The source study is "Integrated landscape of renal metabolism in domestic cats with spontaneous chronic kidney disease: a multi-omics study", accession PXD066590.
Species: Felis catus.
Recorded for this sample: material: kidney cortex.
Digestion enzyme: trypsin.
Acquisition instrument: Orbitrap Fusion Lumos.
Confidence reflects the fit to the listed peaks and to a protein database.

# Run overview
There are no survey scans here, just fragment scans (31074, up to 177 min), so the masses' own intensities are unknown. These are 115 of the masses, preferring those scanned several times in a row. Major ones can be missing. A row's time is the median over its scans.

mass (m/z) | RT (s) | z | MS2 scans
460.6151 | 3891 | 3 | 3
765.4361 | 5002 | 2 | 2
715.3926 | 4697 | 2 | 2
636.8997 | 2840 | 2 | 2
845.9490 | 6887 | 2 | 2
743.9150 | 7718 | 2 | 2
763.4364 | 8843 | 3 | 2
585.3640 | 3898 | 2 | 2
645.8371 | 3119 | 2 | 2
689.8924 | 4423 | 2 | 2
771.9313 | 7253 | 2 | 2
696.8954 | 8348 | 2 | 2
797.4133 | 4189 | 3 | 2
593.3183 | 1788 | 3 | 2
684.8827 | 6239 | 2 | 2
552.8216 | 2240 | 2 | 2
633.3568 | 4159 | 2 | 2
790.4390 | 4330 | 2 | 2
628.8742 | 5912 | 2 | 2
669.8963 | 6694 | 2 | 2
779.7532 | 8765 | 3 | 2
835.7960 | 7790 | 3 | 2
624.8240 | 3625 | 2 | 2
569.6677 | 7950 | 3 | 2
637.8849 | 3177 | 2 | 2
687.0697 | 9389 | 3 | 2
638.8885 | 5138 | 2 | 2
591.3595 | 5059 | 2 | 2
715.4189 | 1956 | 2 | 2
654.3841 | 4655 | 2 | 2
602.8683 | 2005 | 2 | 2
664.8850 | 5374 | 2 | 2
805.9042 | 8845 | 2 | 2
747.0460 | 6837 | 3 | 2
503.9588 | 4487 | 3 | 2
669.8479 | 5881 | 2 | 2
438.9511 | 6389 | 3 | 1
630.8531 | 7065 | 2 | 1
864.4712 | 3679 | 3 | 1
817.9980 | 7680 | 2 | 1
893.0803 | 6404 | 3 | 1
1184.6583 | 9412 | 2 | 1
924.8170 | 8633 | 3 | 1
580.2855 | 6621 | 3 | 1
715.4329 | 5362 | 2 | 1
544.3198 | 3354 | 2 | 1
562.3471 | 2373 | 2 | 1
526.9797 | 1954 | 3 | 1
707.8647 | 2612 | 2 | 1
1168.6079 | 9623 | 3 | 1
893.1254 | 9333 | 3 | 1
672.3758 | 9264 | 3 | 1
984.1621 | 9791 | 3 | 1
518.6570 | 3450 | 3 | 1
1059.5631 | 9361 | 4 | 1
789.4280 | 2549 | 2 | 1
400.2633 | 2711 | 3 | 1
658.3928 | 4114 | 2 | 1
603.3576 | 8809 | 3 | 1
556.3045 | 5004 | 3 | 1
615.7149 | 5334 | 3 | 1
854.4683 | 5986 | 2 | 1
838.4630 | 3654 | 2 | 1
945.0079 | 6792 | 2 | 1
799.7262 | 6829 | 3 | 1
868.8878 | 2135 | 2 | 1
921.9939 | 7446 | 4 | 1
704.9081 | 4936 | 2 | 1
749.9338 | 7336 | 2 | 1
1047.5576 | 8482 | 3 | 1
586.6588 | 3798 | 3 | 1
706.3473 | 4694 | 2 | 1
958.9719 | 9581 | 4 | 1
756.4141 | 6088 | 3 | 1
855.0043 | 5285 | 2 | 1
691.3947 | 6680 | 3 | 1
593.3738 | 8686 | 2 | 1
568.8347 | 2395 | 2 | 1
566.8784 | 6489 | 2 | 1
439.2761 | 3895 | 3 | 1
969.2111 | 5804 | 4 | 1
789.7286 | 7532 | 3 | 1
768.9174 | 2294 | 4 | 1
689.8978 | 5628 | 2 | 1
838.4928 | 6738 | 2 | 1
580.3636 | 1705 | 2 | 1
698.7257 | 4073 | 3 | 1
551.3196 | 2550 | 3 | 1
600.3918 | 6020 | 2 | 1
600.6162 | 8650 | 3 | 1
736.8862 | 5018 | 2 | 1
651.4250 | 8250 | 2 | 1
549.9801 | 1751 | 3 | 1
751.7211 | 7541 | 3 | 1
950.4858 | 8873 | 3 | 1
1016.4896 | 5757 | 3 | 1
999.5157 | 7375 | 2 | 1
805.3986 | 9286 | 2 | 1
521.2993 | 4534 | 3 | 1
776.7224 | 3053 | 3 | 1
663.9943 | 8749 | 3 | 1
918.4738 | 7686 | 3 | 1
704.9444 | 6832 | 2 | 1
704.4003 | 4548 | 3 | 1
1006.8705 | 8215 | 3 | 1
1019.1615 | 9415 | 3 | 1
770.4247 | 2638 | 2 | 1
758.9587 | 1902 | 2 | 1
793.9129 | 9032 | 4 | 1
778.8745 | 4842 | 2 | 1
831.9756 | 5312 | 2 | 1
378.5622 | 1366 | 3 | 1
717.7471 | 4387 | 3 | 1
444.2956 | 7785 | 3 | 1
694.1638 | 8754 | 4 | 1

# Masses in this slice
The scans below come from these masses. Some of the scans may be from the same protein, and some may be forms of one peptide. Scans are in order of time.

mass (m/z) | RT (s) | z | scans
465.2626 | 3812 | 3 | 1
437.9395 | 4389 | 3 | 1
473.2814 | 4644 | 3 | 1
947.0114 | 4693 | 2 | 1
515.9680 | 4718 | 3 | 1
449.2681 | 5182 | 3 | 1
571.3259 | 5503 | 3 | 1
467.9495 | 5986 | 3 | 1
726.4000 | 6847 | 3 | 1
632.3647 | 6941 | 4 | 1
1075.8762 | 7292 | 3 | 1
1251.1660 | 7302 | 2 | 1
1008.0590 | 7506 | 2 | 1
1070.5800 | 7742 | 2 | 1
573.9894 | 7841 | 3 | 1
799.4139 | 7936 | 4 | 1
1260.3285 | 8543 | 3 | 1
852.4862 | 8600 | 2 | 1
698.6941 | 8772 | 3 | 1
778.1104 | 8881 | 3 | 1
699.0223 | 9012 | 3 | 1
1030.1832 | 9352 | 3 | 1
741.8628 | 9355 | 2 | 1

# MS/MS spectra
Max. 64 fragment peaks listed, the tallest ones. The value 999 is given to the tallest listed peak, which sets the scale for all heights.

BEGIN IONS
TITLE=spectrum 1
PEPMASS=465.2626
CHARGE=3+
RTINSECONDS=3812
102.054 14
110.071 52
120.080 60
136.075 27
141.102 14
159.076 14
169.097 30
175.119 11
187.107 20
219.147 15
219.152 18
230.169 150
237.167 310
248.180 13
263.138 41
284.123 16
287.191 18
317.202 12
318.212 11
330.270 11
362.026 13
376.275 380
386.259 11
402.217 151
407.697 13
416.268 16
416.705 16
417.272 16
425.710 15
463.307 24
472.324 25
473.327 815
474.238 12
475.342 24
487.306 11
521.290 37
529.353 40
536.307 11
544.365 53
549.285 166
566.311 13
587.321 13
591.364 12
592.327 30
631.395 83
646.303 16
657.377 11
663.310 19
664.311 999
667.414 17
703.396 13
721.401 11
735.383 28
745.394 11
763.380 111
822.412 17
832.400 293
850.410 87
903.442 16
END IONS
Peak assignments: {"y1+ +K[+229.1629]": 376.275, "y2+ +P": 473.327, "y2++": 237.167, "y3+ +A": 544.365, "y4+ +S": 631.395, "b1+ +[+229.1629]-G": 287.191, "b2+ +D": 402.217, "b3+ +F": 549.285, "b4+ +D": 664.311, "b5+ +V": 763.380, "b6+ +S": 850.410, "b4-H2O+": 646.303, "b6-H2O+": 832.400, "b7-H2O+": 903.442, "a3+": 521.290, "a5+": 735.383, "a6+": 822.412, "int(AP-CO)": 141.102, "int(SA)": 159.076, "int(AP)": 169.097, "int(VS)": 187.107, "Imm-F": 120.080, "cleaved tag": 230.169}
Hits:
1) [+229.1629]-GDFDVSAPK[+229.1629] - very strong, 99%
From: PDZ domain-containing protein (AHNAK, A0ABI8ARC1)

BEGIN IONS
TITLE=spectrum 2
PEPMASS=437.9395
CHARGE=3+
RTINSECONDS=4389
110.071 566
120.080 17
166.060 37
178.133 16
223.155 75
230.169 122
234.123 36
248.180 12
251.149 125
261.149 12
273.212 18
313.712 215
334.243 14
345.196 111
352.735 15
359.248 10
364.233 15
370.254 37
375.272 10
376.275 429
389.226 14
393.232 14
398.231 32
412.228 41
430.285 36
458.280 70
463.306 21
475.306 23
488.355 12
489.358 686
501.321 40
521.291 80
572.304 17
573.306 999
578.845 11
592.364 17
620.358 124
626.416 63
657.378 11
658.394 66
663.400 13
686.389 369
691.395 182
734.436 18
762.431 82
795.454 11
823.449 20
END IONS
Peak assignments: {"y1+ +K[+229.1629]": 376.275, "y2+ +L": 489.358, "y3+ +H": 626.416, "y3++": 313.712, "y4++ +L": 370.254, "b1+ +[+229.1629]-D": 345.196, "b2+ +I": 458.280, "b3+ +D": 573.306, "b4+ +L": 686.389, "b5+ +H": 823.449, "b5++": 412.228, "y1-NH3+": 359.248, "y6-H2O++": 475.306, "a2+": 430.285, "a4+": 658.394, "a5+": 795.454, "int(LH-CO)": 223.155, "int(LH)": 251.149, "int(LHL)": 364.233, "Imm-H": 110.071, "cleaved tag": 230.169}
Hits:
1) [+229.1629]-DIDLHLK[+229.1629] - very strong, 99%
From: PDZ domain-containing protein (AHNAK, A0ABI8ARC1)

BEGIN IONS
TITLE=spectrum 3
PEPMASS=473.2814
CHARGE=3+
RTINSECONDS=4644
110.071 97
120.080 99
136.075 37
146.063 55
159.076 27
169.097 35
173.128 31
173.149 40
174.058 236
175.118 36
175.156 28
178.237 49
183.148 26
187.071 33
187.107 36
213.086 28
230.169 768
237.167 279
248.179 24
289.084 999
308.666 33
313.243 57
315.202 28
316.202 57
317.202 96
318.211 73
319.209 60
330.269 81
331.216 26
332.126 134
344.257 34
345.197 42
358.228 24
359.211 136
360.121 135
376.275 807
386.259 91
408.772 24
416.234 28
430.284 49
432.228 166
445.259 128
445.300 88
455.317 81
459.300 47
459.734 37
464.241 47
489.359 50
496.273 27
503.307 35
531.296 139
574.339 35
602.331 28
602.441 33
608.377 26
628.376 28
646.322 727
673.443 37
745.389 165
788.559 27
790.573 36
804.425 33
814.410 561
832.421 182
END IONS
Peak assignments: {"y1+ +K[+229.1629]": 376.275, "y2++ +P": 237.167, "y4+ +SL": 673.443, "b1+ +[+229.1629]-S": 317.202, "b2+ +D": 432.228, "b3+ +V": 531.296, "b4+ +D": 646.322, "b5+ +V": 745.389, "b6+ +S": 832.421, "y2-H2O+": 455.317, "b6-H2O+": 814.410, "a6+": 804.425, "int(VS-H2O)": 169.097, "int(VS)": 187.107, "cleaved tag": 230.169}
Hits:
1) [+229.1629]-SDVDVSLPK[+229.1629] - very strong, 99%
From: PDZ domain-containing protein (AHNAK, A0ABI8ARC1)

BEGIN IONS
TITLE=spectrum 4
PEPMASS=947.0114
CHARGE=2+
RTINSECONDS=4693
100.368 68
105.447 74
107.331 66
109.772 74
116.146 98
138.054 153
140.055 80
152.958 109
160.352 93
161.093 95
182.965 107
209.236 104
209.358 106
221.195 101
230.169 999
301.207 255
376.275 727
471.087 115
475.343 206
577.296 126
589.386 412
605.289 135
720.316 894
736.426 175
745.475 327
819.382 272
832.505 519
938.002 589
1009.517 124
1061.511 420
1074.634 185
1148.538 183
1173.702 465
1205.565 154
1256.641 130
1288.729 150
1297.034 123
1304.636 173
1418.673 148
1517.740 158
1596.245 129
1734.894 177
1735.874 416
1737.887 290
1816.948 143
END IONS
Peak assignments: {"y1+ +K[+229.1629]": 376.275, "y2+ +V": 475.343, "y3+ +N": 589.386, "y5+ +GV": 745.475, "y6+ +S": 832.505, "y8+ +EL": 1074.634, "y9+ +V": 1173.702, "y10+ +D": 1288.729, "b1+ +[+229.1629]-A": 301.207, "b4+ +SGC[+57.0215]": 605.289, "b5+ +D": 720.316, "b6+ +V": 819.382, "b8+ +EL": 1061.511, "b9+ +S": 1148.538, "b10+ +G": 1205.565, "b11+ +V": 1304.636, "b12+ +N": 1418.673, "b13+ +V": 1517.740, "a4+": 577.296, "p-H2O++": 938.002, "cleaved tag": 230.169}
Hits:
1) [+229.1629]-ASGC[+57.0215]DVELSGVNVK[+229.1629] - very strong, 99%
From: PDZ domain-containing protein (AHNAK, A0ABI8ARC1)

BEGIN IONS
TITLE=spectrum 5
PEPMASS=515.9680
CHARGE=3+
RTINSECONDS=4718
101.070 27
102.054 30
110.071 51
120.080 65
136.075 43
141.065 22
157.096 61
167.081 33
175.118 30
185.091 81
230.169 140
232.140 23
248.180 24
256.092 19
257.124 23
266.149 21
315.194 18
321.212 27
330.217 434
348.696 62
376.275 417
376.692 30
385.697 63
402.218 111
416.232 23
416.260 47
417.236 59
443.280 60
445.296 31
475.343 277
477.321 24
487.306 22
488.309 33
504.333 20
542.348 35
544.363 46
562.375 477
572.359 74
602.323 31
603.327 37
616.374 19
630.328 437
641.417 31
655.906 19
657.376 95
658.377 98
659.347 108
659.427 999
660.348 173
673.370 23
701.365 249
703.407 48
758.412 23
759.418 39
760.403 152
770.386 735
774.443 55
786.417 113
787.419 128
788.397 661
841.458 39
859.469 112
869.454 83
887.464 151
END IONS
Peak assignments: {"y1+ +K[+229.1629]": 376.275, "y2+ +V": 475.343, "y3+ +S": 562.375, "y4+ +P": 659.427, "y4++": 330.217, "b2+ +[+229.1629]-GD": 402.218, "b4+ +LD": 630.328, "b5+ +A": 701.365, "b6+ +S": 788.397, "b7+ +V": 887.464, "y3-H2O+": 544.363, "y4-H2O+": 641.417, "y4-H2O++": 321.212, "b6-H2O+": 770.386, "b7-H2O+": 869.454, "a3+": 487.306, "a5+": 673.370, "a6+": 760.403, "a7+": 859.469, "int(PS-CO)": 157.096, "int(PS-H2O)": 167.081, "int(PS)": 185.091, "cleaved tag": 230.169}
Hits:
1) [+229.1629]-GDLDASVPSVK[+229.1629] - very strong, 99%
From: PDZ domain-containing protein (AHNAK, A0ABI8ARC1)

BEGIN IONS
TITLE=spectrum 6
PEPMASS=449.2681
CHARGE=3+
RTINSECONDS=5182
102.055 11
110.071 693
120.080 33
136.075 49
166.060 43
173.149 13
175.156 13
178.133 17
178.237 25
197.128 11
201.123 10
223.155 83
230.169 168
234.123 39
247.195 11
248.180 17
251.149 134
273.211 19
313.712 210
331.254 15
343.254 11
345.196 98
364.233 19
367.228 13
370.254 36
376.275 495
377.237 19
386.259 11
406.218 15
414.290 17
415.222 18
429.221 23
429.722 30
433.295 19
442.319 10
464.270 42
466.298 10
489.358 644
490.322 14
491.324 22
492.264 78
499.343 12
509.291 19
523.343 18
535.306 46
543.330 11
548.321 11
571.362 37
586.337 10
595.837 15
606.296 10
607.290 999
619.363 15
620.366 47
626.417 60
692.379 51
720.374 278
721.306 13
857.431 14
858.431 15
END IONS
Peak assignments: {"y1+ +K[+229.1629]": 376.275, "y2+ +L": 489.358, "y3+ +H": 626.417, "y3++": 313.712, "y4++ +L": 370.254, "b1+ +[+229.1629]-D": 345.196, "b2+ +F": 492.264, "b3+ +D": 607.290, "b4+ +L": 720.374, "b5+ +H": 857.431, "b5++": 429.221, "a2+": 464.270, "a4+": 692.379, "int(LH-CO)": 223.155, "int(LH)": 251.149, "int(LHL)": 364.233, "Imm-H": 110.071, "Imm-F": 120.080, "cleaved tag": 230.169, "b5+ isotope": 858.431}
Hits:
1) [+229.1629]-DFDLHLK[+229.1629] - very strong, 99%
From: PDZ domain-containing protein (AHNAK, A0ABI8ARC1)

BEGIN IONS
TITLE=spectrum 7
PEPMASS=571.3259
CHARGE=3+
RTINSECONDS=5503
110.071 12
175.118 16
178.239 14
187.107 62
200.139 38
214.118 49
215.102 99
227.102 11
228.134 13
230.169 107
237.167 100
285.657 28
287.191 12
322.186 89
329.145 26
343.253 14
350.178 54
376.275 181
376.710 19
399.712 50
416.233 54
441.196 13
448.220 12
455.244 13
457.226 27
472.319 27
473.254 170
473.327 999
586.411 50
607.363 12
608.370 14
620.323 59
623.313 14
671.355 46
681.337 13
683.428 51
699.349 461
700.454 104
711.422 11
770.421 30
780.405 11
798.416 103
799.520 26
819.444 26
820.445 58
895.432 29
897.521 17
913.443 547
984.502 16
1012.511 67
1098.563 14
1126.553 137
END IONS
Peak assignments: {"y1+ +K[+229.1629]": 376.275, "y2+ +P": 473.327, "y2++": 237.167, "y3+ +L": 586.411, "y4+ +N": 700.454, "y5+ +V": 799.520, "b1+ +[+229.1629]-G": 287.191, "b2+ +E": 416.233, "b3+ +G": 473.254, "b5+ +PE": 699.349, "b6+ +V": 798.416, "b7+ +D": 913.443, "b8+ +V": 1012.511, "b9+ +N": 1126.553, "y4-NH3+": 683.428, "y6-NH3+": 897.521, "b3-H2O+": 455.244, "b5-H2O+": 681.337, "b6-H2O+": 780.405, "b7-H2O+": 895.432, "a5+": 671.355, "a6+": 770.421, "a9+": 1098.563, "int(VD-CO)": 187.107, "int(NL-CO)": 200.139, "int(VN)": 214.118, "int(VD)": 215.102, "int(PE)": 227.102, "int(NL)": 228.134, "int(DVN)": 329.145, "int(PEVD)": 441.196, "cleaved tag": 230.169}
Hits:
1) [+229.1629]-GEGPEVDVNLPK[+229.1629] - very strong, 99%
From: PDZ domain-containing protein (AHNAK, A0ABI8ARC1)

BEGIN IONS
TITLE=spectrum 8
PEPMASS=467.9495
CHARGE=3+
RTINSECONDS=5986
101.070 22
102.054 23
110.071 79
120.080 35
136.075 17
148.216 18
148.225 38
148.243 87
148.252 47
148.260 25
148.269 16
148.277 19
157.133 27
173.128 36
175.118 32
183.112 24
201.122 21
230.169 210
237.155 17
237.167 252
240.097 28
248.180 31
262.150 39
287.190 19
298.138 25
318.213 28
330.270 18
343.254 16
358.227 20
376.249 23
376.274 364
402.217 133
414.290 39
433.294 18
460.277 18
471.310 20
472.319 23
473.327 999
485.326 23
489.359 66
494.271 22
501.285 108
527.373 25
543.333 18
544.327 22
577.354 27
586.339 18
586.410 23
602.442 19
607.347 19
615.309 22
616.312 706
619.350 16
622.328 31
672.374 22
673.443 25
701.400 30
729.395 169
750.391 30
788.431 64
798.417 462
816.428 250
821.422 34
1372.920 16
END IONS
Peak assignments: {"y1+ +K[+229.1629]": 376.274, "y2+ +P": 473.327, "y2++": 237.167, "y3+ +L": 586.410, "y4+ +S": 673.443, "b1+ +[+229.1629]-G": 287.190, "b2+ +D": 402.217, "b3+ +V": 501.285, "b4+ +D": 616.312, "b5+ +L": 729.395, "b6+ +S": 816.428, "b6-H2O+": 798.417, "a5+": 701.400, "a6+": 788.431, "int(LS-CO)": 173.128, "int(LS-H2O)": 183.112, "int(LS)": 201.122, "cleaved tag": 230.169}
Hits:
1) [+229.1629]-GDVDLSLPK[+229.1629] - very strong, 99%
From: PDZ domain-containing protein (AHNAK, A0ABI8ARC1)

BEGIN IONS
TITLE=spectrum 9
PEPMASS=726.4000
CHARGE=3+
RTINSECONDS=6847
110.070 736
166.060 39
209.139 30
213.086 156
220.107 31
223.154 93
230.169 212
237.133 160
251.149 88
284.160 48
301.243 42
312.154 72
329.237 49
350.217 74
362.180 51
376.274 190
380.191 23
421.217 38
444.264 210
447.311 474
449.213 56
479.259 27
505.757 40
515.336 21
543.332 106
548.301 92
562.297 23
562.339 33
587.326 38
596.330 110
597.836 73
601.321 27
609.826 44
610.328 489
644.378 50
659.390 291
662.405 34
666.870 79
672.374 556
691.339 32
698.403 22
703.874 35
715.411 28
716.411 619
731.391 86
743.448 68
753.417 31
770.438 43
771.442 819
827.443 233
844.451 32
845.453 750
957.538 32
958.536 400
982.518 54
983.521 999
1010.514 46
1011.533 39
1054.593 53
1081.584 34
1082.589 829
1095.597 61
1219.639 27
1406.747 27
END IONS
Peak assignments: {"y1+ +K[+229.1629]": 376.274, "y2+ +A": 447.311, "y3+ +D": 562.339, "y4+ +P": 659.390, "y5+ +G": 716.411, "y6+ +E": 845.453, "y7+ +I": 958.536, "y8+ +H": 1095.597, "y8++": 548.301, "y9++ +V": 597.836, "y11+ +PD": 1406.747, "y11++": 703.874, "b1+ +[+229.1629]-V": 329.237, "b2+ +D": 444.264, "b3+ +V": 543.332, "b4+ +E": 672.374, "b5+ +V": 771.442, "b7+ +PD": 983.521, "b8+ +V": 1082.589, "b9+ +H": 1219.639, "b9++": 610.328, "b10++ +I": 666.870, "b11++ +E": 731.391, "y5-H2O+": 698.403, "y6-H2O+": 827.443, "b9-H2O++": 601.321, "a1+": 301.243, "a3+": 515.336, "a4+": 644.378, "a5+": 743.448, "a8+": 1054.593, "int(VH-CO)": 209.139, "int(PD)": 213.086, "int(HI-CO)": 223.154, "int(VH)": 237.133, "int(HI)": 251.149, "int(VPD)": 312.154, "int(VHI)": 350.217, "int(HIE-H2O)": 362.180, "int(HIE)": 380.191, "int(PDVH)": 449.213, "int(VHIE)": 479.259, "int(PDVHI)": 562.297, "int(PDVHIE)": 691.339, "Imm-H": 110.070, "cleaved tag": 230.169}
Hits:
1) [+229.1629]-VDVEVPDVHIEGPDAK[+229.1629] - very strong, 99%
From: PDZ domain-containing protein (AHNAK, A0ABI8ARC1)

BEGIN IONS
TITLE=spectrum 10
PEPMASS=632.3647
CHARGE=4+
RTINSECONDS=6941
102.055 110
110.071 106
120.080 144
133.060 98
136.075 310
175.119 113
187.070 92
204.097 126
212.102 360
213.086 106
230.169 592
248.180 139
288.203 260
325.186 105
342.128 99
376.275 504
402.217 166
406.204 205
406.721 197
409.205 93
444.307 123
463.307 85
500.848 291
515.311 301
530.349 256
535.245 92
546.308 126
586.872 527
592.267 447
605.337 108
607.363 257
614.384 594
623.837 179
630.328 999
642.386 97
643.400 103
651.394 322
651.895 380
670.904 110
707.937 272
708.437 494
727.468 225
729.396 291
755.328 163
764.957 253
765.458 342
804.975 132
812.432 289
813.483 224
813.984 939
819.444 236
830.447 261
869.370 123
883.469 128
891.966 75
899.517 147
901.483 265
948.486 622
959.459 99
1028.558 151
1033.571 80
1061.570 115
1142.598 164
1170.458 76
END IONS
Peak assignments: {"y1+ +K[+229.1629]": 376.275, "y3+ +GP": 530.349, "y4++ +K[+229.1629]": 444.307, "y5++ +L": 500.848, "y7++ +GD": 586.872, "y8++ +E": 651.394, "y9++ +L": 707.937, "y10++ +N": 764.957, "y11++ +P": 813.483, "b2+ +[+229.1629]-GD": 402.217, "b4+ +LD": 630.328, "b5+ +V": 729.396, "b6+ +T": 830.447, "b7+ +A": 901.483, "y8-H2O++": 642.386, "y11-NH3++": 804.975, "b6-H2O+": 812.432, "b7-H2O+": 883.469, "int(PNL)": 325.186, "int(GDLK[+229.1629])": 643.400, "Imm-E": 102.055, "cleaved tag": 230.169, "y8++ isotope": 651.895, "y10++ isotope": 765.458}
Hits:
1) [+229.1629]-GDLDVTAPNLEGDLK[+229.1629]GPK[+229.1629] - very strong, 99%
From: PDZ domain-containing protein (AHNAK, A0ABI8ARC1)

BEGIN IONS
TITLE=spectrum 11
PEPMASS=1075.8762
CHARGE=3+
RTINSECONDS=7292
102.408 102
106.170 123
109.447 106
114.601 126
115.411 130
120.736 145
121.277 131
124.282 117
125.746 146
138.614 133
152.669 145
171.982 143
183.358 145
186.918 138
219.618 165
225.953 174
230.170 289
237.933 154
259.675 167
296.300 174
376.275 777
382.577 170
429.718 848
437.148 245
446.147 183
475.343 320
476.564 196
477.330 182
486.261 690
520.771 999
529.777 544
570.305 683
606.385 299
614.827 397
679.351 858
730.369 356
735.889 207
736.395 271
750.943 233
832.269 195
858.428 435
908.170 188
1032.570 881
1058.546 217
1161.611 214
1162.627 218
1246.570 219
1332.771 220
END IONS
Peak assignments: {"y1+ +K[+229.1629]": 376.275, "y2+ +V": 475.343, "y3+ +M": 606.385, "y7+": 1032.570, "y8+ +E": 1161.611, "b4+": 730.369, "b5+ +Q": 858.428, "b5++": 429.718, "b6++ +L": 486.261, "b7+ +S": 1058.546, "b7++": 529.777, "b9++ +VA": 614.827, "b10++ +E": 679.351, "b11++ +I": 735.889, "b7-H2O++": 520.771, "b8-H2O++": 570.305, "int(C[+57.0215]FE)": 437.148, "cleaved tag": 230.170, "b11++ isotope": 736.395}
Hits:
1) [+229.1629]-AYHEQLSVAEITNAC[+57.0215]FEPSNQMVK[+229.1629] with an M+1 precursor - strong, 95%
From: a variant or close relative of Tubulin alpha chain (TUBA4A, A0ABI8A487)

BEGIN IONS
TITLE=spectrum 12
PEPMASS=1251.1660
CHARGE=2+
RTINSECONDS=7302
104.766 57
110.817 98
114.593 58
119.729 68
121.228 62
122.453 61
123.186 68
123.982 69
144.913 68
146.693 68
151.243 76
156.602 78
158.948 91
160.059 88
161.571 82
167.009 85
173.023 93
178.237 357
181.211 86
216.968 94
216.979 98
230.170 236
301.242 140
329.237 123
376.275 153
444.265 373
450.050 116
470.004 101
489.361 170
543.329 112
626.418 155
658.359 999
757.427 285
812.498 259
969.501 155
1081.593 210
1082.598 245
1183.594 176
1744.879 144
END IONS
Peak assignments: {"y1+ +K[+229.1629]": 376.275, "y2+ +L": 489.361, "y3+ +H": 626.418, "y4+ +W": 812.498, "y7+ +GPD": 1081.593, "b1+ +[+229.1629]-V": 329.237, "b2+ +D": 444.265, "b3+ +V": 543.329, "b4+ +D": 658.359, "b5+ +V": 757.427, "b7+ +PD": 969.501, "b9+ +VD": 1183.594, "a1+": 301.242, "cleaved tag": 230.170, "y7+ isotope": 1082.598}
Hits:
1) [+229.1629]-VDVDVPDVDVHGPDWHLK[+229.1629] with an M+1 precursor - very strong, 99%
From: PDZ domain-containing protein (AHNAK, A0ABI8ARC1)

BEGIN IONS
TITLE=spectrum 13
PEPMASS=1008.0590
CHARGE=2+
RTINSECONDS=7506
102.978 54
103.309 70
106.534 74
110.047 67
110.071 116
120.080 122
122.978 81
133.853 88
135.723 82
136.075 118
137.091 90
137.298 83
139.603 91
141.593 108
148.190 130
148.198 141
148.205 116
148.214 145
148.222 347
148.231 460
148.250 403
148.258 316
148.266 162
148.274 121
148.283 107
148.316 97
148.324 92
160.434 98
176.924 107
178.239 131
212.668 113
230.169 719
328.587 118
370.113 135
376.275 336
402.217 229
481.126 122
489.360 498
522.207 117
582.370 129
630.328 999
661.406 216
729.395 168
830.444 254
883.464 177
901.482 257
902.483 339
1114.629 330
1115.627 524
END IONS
Against scan 10, this peptide measures about 511.33 Da lighter. Recurring here: scan 10's b2+, b4+, b5+, b6+, b7+ and y1+.
Peak assignments: {"y1+ +K[+229.1629]": 376.275, "y2+ +L": 489.360, "y4+ +GD": 661.406, "y8+": 1114.629, "b2+ +[+229.1629]-GD": 402.217, "b4+ +LD": 630.328, "b5+ +V": 729.395, "b6+ +T": 830.444, "b7+ +A": 901.482, "b7-H2O+": 883.464, "cleaved tag": 230.169}
Hits:
1) [+229.1629]-GDLDVTAPNLEGDLK[+229.1629] - very strong, 99%
From: PDZ domain-containing protein (AHNAK, A0ABI8ARC1)

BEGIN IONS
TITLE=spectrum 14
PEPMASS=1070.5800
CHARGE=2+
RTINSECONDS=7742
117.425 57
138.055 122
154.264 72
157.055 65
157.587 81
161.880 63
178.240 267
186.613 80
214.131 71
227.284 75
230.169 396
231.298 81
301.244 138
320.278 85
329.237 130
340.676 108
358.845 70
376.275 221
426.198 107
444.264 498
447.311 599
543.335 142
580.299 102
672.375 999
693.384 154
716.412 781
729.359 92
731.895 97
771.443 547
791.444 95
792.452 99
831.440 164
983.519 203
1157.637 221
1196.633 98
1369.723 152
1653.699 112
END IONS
Peak assignments: {"y1+ +K[+229.1629]": 376.275, "y2+ +A": 447.311, "y5+ +GPD": 716.412, "y6+ +D": 831.440, "y9+ +VNI": 1157.637, "y11+ +PD": 1369.723, "b1+ +[+229.1629]-V": 329.237, "b2+ +D": 444.264, "b3+ +V": 543.335, "b4+ +E": 672.375, "b5+ +V": 771.443, "b7+ +PD": 983.519, "b9+ +VN": 1196.633, "a1+": 301.244, "int(PDVN)": 426.198, "cleaved tag": 230.169}
Hits:
1) [+229.1629]-VDVEVPDVNIDGPDAK[+229.1629] - very strong, 99%
From: PDZ domain-containing protein (AHNAK, A0ABI8ARC1)

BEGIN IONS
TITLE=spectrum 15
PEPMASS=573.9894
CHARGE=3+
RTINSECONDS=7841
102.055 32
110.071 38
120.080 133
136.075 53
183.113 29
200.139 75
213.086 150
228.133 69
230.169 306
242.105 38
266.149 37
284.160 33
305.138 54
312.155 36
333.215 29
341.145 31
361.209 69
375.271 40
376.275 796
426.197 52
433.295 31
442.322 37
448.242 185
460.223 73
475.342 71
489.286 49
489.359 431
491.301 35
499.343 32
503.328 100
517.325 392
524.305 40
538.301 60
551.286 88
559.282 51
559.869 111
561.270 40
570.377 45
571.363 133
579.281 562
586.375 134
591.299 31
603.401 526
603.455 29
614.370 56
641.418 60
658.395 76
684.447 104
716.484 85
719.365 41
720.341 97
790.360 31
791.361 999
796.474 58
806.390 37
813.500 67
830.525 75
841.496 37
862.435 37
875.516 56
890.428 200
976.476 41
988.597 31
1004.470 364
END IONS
Peak assignments: {"y1+ +K[+229.1629]": 376.275, "y2+ +L": 489.359, "y3+ +N": 603.401, "y4+ +L": 716.484, "y5+ +N": 830.525, "b1+ +[+229.1629]-M": 361.209, "b2+ +S": 448.242, "b3+ +M": 579.281, "b5+ +PD": 791.361, "b6+ +V": 890.428, "b7+ +N": 1004.470, "y3-NH3+": 586.375, "y5-NH3+": 813.500, "b3-H2O+": 561.270, "a1+": 333.215, "a3+": 551.286, "a6+": 862.435, "a7+": 976.476, "int(NL-CO)": 200.139, "int(PD)": 213.086, "int(NL)": 228.133, "int(PDV)": 312.155, "int(PDVN)": 426.197, "cleaved tag": 230.169}
Hits:
1) [+229.1629]-MSMPDVNLNLK[+229.1629] - very strong, 99%
From: PDZ domain-containing protein (AHNAK, A0ABI8ARC1)

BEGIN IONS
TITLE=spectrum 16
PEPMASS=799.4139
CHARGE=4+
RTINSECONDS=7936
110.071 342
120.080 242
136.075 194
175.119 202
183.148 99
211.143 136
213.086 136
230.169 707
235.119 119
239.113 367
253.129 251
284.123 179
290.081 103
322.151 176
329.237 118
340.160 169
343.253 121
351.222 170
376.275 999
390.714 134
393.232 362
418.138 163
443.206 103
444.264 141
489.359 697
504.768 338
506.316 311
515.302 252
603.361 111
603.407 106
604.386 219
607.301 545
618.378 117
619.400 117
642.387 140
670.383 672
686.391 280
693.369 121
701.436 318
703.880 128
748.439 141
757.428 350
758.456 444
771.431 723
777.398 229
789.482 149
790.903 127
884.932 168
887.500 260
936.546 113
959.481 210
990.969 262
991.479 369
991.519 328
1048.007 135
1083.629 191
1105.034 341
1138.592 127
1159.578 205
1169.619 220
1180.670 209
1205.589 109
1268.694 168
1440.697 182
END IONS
Peak assignments: {"y1+ +K[+229.1629]": 376.275, "y2+ +I": 489.359, "y3+ +D": 604.386, "y4+ +P": 701.436, "y4++": 351.222, "y5+ +G": 758.456, "y6+ +E": 887.500, "b1+ +[+229.1629]-V": 329.237, "b2+ +D": 444.264, "b4+ +LE": 686.391, "b5+ +A": 757.428, "b9+": 1169.619, "b10+ +V": 1268.694, "b14++": 884.932, "b16++ +PD": 990.969, "int(EGP)": 284.123, "Imm-H": 110.071, "cleaved tag": 230.169, "b16++ isotope": 991.479}
Hits:
1) [+229.1629]-VDLEAPSLDVHM[+15.9949]ESPDINVEGPDIK[+229.1629] with an M+1 precursor - strong, 95%
From: PDZ domain-containing protein (AHNAK, A0ABI8ARC1)

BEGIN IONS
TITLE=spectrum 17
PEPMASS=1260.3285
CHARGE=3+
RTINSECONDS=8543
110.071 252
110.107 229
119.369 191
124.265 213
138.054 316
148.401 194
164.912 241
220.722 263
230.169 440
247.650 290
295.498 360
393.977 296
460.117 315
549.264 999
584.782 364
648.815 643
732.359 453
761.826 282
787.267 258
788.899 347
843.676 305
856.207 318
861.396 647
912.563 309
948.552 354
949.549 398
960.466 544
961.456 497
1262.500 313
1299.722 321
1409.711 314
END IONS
Peak assignments: {"y7+": 948.552, "b6+": 732.359, "b7+ +E": 861.396, "b8+ +V": 960.466, "b9++ +H": 549.264, "b10++ +A": 584.782, "b11++ +Q": 648.815, "b12+ +L": 1409.711, "b14-NH3++": 788.899, "Imm-H": 110.071, "cleaved tag": 230.169, "y7+ isotope": 949.549}
Hits:
1) [+229.1629]-MEGGGAEVHAQLPSLEGGLSAPGVNLEGTDVSLK[+229.1629] with an M+1 precursor - weak, 60%
From: PDZ domain-containing protein (AHNAK, A0ABI8ARC1), if the peptide is right

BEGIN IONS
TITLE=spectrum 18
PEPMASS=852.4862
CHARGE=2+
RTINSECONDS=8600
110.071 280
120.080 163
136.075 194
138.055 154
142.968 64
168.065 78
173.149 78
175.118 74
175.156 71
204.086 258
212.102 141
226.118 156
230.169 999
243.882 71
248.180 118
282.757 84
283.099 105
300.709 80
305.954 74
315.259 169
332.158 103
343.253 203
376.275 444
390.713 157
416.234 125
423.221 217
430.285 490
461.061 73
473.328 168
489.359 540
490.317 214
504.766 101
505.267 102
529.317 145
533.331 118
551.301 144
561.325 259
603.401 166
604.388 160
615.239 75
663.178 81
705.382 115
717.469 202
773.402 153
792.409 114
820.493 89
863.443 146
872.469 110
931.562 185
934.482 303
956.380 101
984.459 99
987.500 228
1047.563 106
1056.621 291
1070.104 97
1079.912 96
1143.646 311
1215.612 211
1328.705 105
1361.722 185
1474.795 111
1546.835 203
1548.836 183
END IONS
Peak assignments: {"y1+ +K[+229.1629]": 376.275, "y2+ +L": 489.359, "y3+ +D": 604.388, "y4+ +L": 717.469, "y6+ +VD": 931.562, "y8+ +PD": 1143.646, "y10+ +SM": 1361.722, "b1+ +[+229.1629]-I": 343.253, "b2+ +S": 430.285, "b3+ +M": 561.325, "b5+ +PD": 773.402, "b6+ +V": 872.469, "b7+ +D": 987.500, "b9+ +LD": 1215.612, "b10+ +L": 1328.705, "a1+": 315.259, "a3+": 533.331, "cleaved tag": 230.169}
Hits:
1) [+229.1629]-ISMPDVDLDLK[+229.1629] - very strong, 99%
From: PDZ domain-containing protein (AHNAK, A0ABI8ARC1)

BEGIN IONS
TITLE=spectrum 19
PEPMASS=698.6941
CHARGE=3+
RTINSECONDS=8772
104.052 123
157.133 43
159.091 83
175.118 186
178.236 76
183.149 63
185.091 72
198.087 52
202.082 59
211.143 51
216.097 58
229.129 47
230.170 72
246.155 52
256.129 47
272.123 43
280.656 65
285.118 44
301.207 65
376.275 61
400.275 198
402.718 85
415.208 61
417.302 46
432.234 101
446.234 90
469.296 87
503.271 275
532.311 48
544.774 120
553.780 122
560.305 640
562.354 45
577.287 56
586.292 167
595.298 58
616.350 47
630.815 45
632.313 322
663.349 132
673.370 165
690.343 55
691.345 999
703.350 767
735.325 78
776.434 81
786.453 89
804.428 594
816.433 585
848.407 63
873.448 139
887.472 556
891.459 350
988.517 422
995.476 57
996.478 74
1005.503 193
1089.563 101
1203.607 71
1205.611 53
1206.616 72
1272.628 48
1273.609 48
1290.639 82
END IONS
Peak assignments: {"y1+ +R": 175.118, "y2+ +A": 246.155, "y3+ +W": 432.234, "y4+ +A": 503.271, "y5+ +E": 632.313, "y6+ +A": 703.350, "y7+ +I": 816.433, "y8+ +A": 887.472, "y9+ +T": 988.517, "y10+ +T": 1089.563, "y11+ +N": 1203.607, "y12+ +S": 1290.639, "b1+ +[+229.1629]-A": 301.207, "b2+ +V": 400.275, "b3+ +C[+57.0215]": 560.305, "b4+ +M": 691.345, "b5+ +L": 804.428, "b6+ +S": 891.459, "b7+ +N": 1005.503, "y2-NH3+": 229.129, "y3-NH3+": 415.208, "y12-H2O+": 1272.628, "y12-NH3+": 1273.609, "b6-H2O+": 873.448, "a3+": 532.311, "a4+": 663.349, "a5+": 776.434, "int(NT-H2O)": 198.087, "int(SN)": 202.082, "int(NT)": 216.097, "int(AEA)": 272.123, "Imm-M": 104.052, "Imm-W": 159.091, "cleaved tag": 230.170}
Hits:
1) [+229.1629]-AVC[+57.0215]MLSNTTAIAEAWAR - very strong, 99%
From: Tubulin alpha chain (TUBA4A, A0ABI8A487)

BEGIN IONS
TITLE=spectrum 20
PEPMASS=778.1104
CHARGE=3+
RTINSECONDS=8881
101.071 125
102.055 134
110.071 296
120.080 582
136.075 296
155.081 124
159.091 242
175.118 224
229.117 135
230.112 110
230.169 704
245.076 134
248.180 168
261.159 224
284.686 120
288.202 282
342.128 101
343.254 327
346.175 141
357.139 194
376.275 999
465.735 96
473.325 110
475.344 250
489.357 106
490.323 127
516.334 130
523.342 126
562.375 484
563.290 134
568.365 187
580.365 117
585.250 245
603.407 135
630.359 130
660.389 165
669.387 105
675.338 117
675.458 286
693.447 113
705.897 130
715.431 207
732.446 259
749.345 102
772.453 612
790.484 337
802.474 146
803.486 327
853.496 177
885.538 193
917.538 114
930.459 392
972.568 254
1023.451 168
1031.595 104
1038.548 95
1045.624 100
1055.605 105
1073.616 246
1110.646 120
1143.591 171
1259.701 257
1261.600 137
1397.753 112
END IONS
Peak assignments: {"y1+ +K[+229.1629]": 376.275, "y2+ +V": 475.344, "y3+ +S": 562.375, "y4+ +I": 675.458, "y5+ +D": 790.484, "y10+": 1259.701, "y10++": 630.359, "b1+ +[+229.1629]-L": 343.254, "b3+ +PQ": 568.365, "b4+ +F": 715.431, "b5+ +G": 772.453, "b6+ +I": 885.538, "b7+ +S": 972.568, "b8+ +T": 1073.616, "b8-H2O+": 1055.605, "a8+": 1045.624, "int(PGSD)": 357.139, "int(PGSDLD)": 585.250, "Imm-Q": 101.071, "Imm-F": 120.080, "cleaved tag": 230.169}
Hits:
1) [+229.1629]-LPQFGISTPGSDLDISVK[+229.1629] - very strong, 99%
From: PDZ domain-containing protein (AHNAK, A0ABI8ARC1)

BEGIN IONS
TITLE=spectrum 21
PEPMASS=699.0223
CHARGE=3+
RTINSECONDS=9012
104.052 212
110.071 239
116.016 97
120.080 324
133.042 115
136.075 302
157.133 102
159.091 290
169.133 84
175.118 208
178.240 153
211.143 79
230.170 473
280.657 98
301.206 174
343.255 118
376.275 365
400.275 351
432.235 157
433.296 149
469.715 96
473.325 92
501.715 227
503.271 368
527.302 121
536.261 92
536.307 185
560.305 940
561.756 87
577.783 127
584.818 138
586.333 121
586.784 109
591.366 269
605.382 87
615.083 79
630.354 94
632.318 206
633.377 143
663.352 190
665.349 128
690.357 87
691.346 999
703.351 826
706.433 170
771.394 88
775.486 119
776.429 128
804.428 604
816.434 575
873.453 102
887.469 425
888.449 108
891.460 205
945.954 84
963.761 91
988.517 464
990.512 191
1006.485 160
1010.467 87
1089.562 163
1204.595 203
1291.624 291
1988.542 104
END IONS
Compared with scan 19, this peptide measures about 0.98 Da heavier. Recurring here: that scan's y3+, y4+, y5+, y6+, y7+, y8+, y9+ and y10+. Moved by the same mass: that scan's b7+ to 1006.485, y11+ to 1204.595, y12+ to 1291.624.
Peak assignments: {"y1+ +R": 175.118, "y3+ +WA": 432.235, "y4+ +A": 503.271, "y5+ +E": 632.318, "y6+ +A": 703.351, "y7+ +I": 816.434, "y8+ +A": 887.469, "y9+ +T": 988.517, "y10+ +T": 1089.562, "y11+ +N[+0.9840]": 1204.595, "y12+ +S": 1291.624, "b1+ +[+229.1629]-A": 301.206, "b2+ +V": 400.275, "b3+ +C[+57.0215]": 560.305, "b4+ +M": 691.346, "b5+ +L": 804.428, "b6+ +S": 891.460, "b7+ +N[+0.9840]": 1006.485, "b6-H2O+": 873.453, "a4+": 663.352, "a5+": 776.429, "Imm-M": 104.052, "Imm-C(cam)": 133.042, "Imm-W": 159.091, "cleaved tag": 230.170}
Hits:
1) [+229.1629]-AVC[+57.0215]MLSN[+0.9840]TTAIAEAWAR - very strong, 99%
From: Tubulin alpha chain (TUBA4A, A0ABI8A487)

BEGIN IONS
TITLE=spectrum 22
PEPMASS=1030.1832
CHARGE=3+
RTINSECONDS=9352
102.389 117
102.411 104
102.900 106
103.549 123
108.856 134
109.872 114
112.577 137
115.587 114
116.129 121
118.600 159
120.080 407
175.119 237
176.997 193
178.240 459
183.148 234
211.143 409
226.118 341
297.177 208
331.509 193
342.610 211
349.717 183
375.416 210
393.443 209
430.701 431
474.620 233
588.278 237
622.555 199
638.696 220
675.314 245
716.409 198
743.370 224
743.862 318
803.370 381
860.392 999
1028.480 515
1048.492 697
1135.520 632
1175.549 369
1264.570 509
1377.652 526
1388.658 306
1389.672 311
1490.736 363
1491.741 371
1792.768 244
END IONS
Peak assignments: {"y1+ +R": 175.119, "y8+": 1048.492, "y9+ +S": 1135.520, "y10+ +E": 1264.570, "y11+ +L": 1377.652, "y12+ +I": 1490.736, "b4+": 675.314, "b5+ +Q": 803.370, "b6+ +G": 860.392, "b8+ +PA": 1028.480, "b9+ +F": 1175.549, "b11+ +VN": 1388.658, "int(PL-CO)": 183.148, "int(PL)": 211.143, "int(GPA)": 226.118, "Imm-F": 120.080, "b11+ isotope": 1389.672, "y12+ isotope": 1491.741}
Hits:
1) [+229.1629]-DSENQGPAFVNPLILESPEEEELFR - very strong, 99%
From: HotDog ACOT-type domain-containing protein (ACOT9, A0ABI7VY20)

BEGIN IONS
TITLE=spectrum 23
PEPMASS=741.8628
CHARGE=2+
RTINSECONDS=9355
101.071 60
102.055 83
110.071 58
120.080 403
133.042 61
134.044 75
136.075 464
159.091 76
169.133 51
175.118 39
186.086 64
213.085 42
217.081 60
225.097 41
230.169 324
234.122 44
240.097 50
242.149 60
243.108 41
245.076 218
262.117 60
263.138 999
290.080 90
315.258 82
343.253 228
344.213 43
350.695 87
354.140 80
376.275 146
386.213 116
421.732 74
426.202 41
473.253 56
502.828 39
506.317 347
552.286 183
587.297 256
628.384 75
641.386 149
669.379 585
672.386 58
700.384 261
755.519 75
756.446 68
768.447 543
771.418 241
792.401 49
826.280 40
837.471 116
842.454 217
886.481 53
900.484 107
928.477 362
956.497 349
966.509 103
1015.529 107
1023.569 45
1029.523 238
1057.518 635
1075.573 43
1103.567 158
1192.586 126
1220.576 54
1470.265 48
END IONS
Peak assignments: {"y2+ +PF": 263.138, "y3+ +Y": 426.202, "b1+ +[+229.1629]-L": 343.253, "b2+ +Y": 506.317, "b3+ +Y": 669.379, "b4+ +V": 768.447, "b5+ +C[+57.0215]": 928.477, "b6+ +E": 1057.518, "b7+ +Y": 1220.576, "a1+": 315.258, "a3+": 641.386, "a5+": 900.484, "a6+": 1029.523, "a7+": 1192.586, "int(C[+57.0215]E)": 290.080, "Imm-E": 102.055, "Imm-F": 120.080, "Imm-C(cam)": 133.042, "Imm-Y": 136.075, "cleaved tag": 230.169}
Hits:
1) [+229.1629]-LYYVC[+57.0215]EYPF - very strong, 99%
From: C-type lectin domain-containing protein (CLEC11A, A0ABI8AKB1)

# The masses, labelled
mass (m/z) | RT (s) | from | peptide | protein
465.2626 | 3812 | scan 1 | [+229.1629]-GDFDVSAPK[+229.1629] | AHNAK
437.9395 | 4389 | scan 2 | [+229.1629]-DIDLHLK[+229.1629] | AHNAK
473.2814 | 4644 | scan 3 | [+229.1629]-SDVDVSLPK[+229.1629] | AHNAK
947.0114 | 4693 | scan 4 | [+229.1629]-ASGC[+57.0215]DVELSGVNVK[+229.1629] | AHNAK
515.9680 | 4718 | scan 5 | [+229.1629]-GDLDASVPSVK[+229.1629] | AHNAK
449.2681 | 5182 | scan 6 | [+229.1629]-DFDLHLK[+229.1629] | AHNAK
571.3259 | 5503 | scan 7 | [+229.1629]-GEGPEVDVNLPK[+229.1629] | AHNAK
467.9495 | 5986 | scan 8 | [+229.1629]-GDVDLSLPK[+229.1629] | AHNAK
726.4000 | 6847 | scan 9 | [+229.1629]-VDVEVPDVHIEGPDAK[+229.1629] | AHNAK
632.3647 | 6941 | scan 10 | [+229.1629]-GDLDVTAPNLEGDLK[+229.1629]GPK[+229.1629] | AHNAK
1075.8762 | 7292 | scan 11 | [+229.1629]-AYHEQLSVAEITNAC[+57.0215]FEPSNQMVK[+229.1629] with an M+1 precursor | a variant or close relative of TUBA4A
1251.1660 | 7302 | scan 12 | [+229.1629]-VDVDVPDVDVHGPDWHLK[+229.1629] with an M+1 precursor | AHNAK
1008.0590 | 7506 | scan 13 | [+229.1629]-GDLDVTAPNLEGDLK[+229.1629] | AHNAK
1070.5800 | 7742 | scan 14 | [+229.1629]-VDVEVPDVNIDGPDAK[+229.1629] | AHNAK
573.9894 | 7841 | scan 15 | [+229.1629]-MSMPDVNLNLK[+229.1629] | AHNAK
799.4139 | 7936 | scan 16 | [+229.1629]-VDLEAPSLDVHM[+15.9949]ESPDINVEGPDIK[+229.1629] with an M+1 precursor | AHNAK
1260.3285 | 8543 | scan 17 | [+229.1629]-MEGGGAEVHAQLPSLEGGLSAPGVNLEGTDVSLK[+229.1629] with an M+1 precursor (uncertain) | AHNAK, if the peptide is right
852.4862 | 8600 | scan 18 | [+229.1629]-ISMPDVDLDLK[+229.1629] | AHNAK
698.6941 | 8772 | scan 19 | [+229.1629]-AVC[+57.0215]MLSNTTAIAEAWAR | TUBA4A
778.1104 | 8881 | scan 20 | [+229.1629]-LPQFGISTPGSDLDISVK[+229.1629] | AHNAK
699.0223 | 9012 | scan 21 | [+229.1629]-AVC[+57.0215]MLSN[+0.9840]TTAIAEAWAR | TUBA4A
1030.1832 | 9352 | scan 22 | [+229.1629]-DSENQGPAFVNPLILESPEEEELFR | ACOT9
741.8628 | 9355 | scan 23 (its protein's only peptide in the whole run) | [+229.1629]-LYYVC[+57.0215]EYPF | CLEC11A (rests on one peptide)

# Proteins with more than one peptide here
- Scans 1, 2, 3, 4, 5, 6, 7, 8, 9, 10, 12, 13, 14, 15, 16, 18 and 20: 17 peptides of PDZ domain-containing protein (AHNAK, A0ABI8ARC1). These scans cover residues 1011-1022, 1321-1331, 1416-1431, 2192-2200, 2449-2455, 2570-2576, 2863-2880, 3418-3435, 4211-4226, 4388-4396, 4462-4470, 4708-4718, 4807-4831, 5172-5182, 5268-5285 and 5369-5382 of its 5751 residues. Scan 17 may belong here too.
- Scans 11, 19 and 21: 2 peptides of Tubulin alpha chain (TUBA4A, A0ABI8A487) or of its close relatives.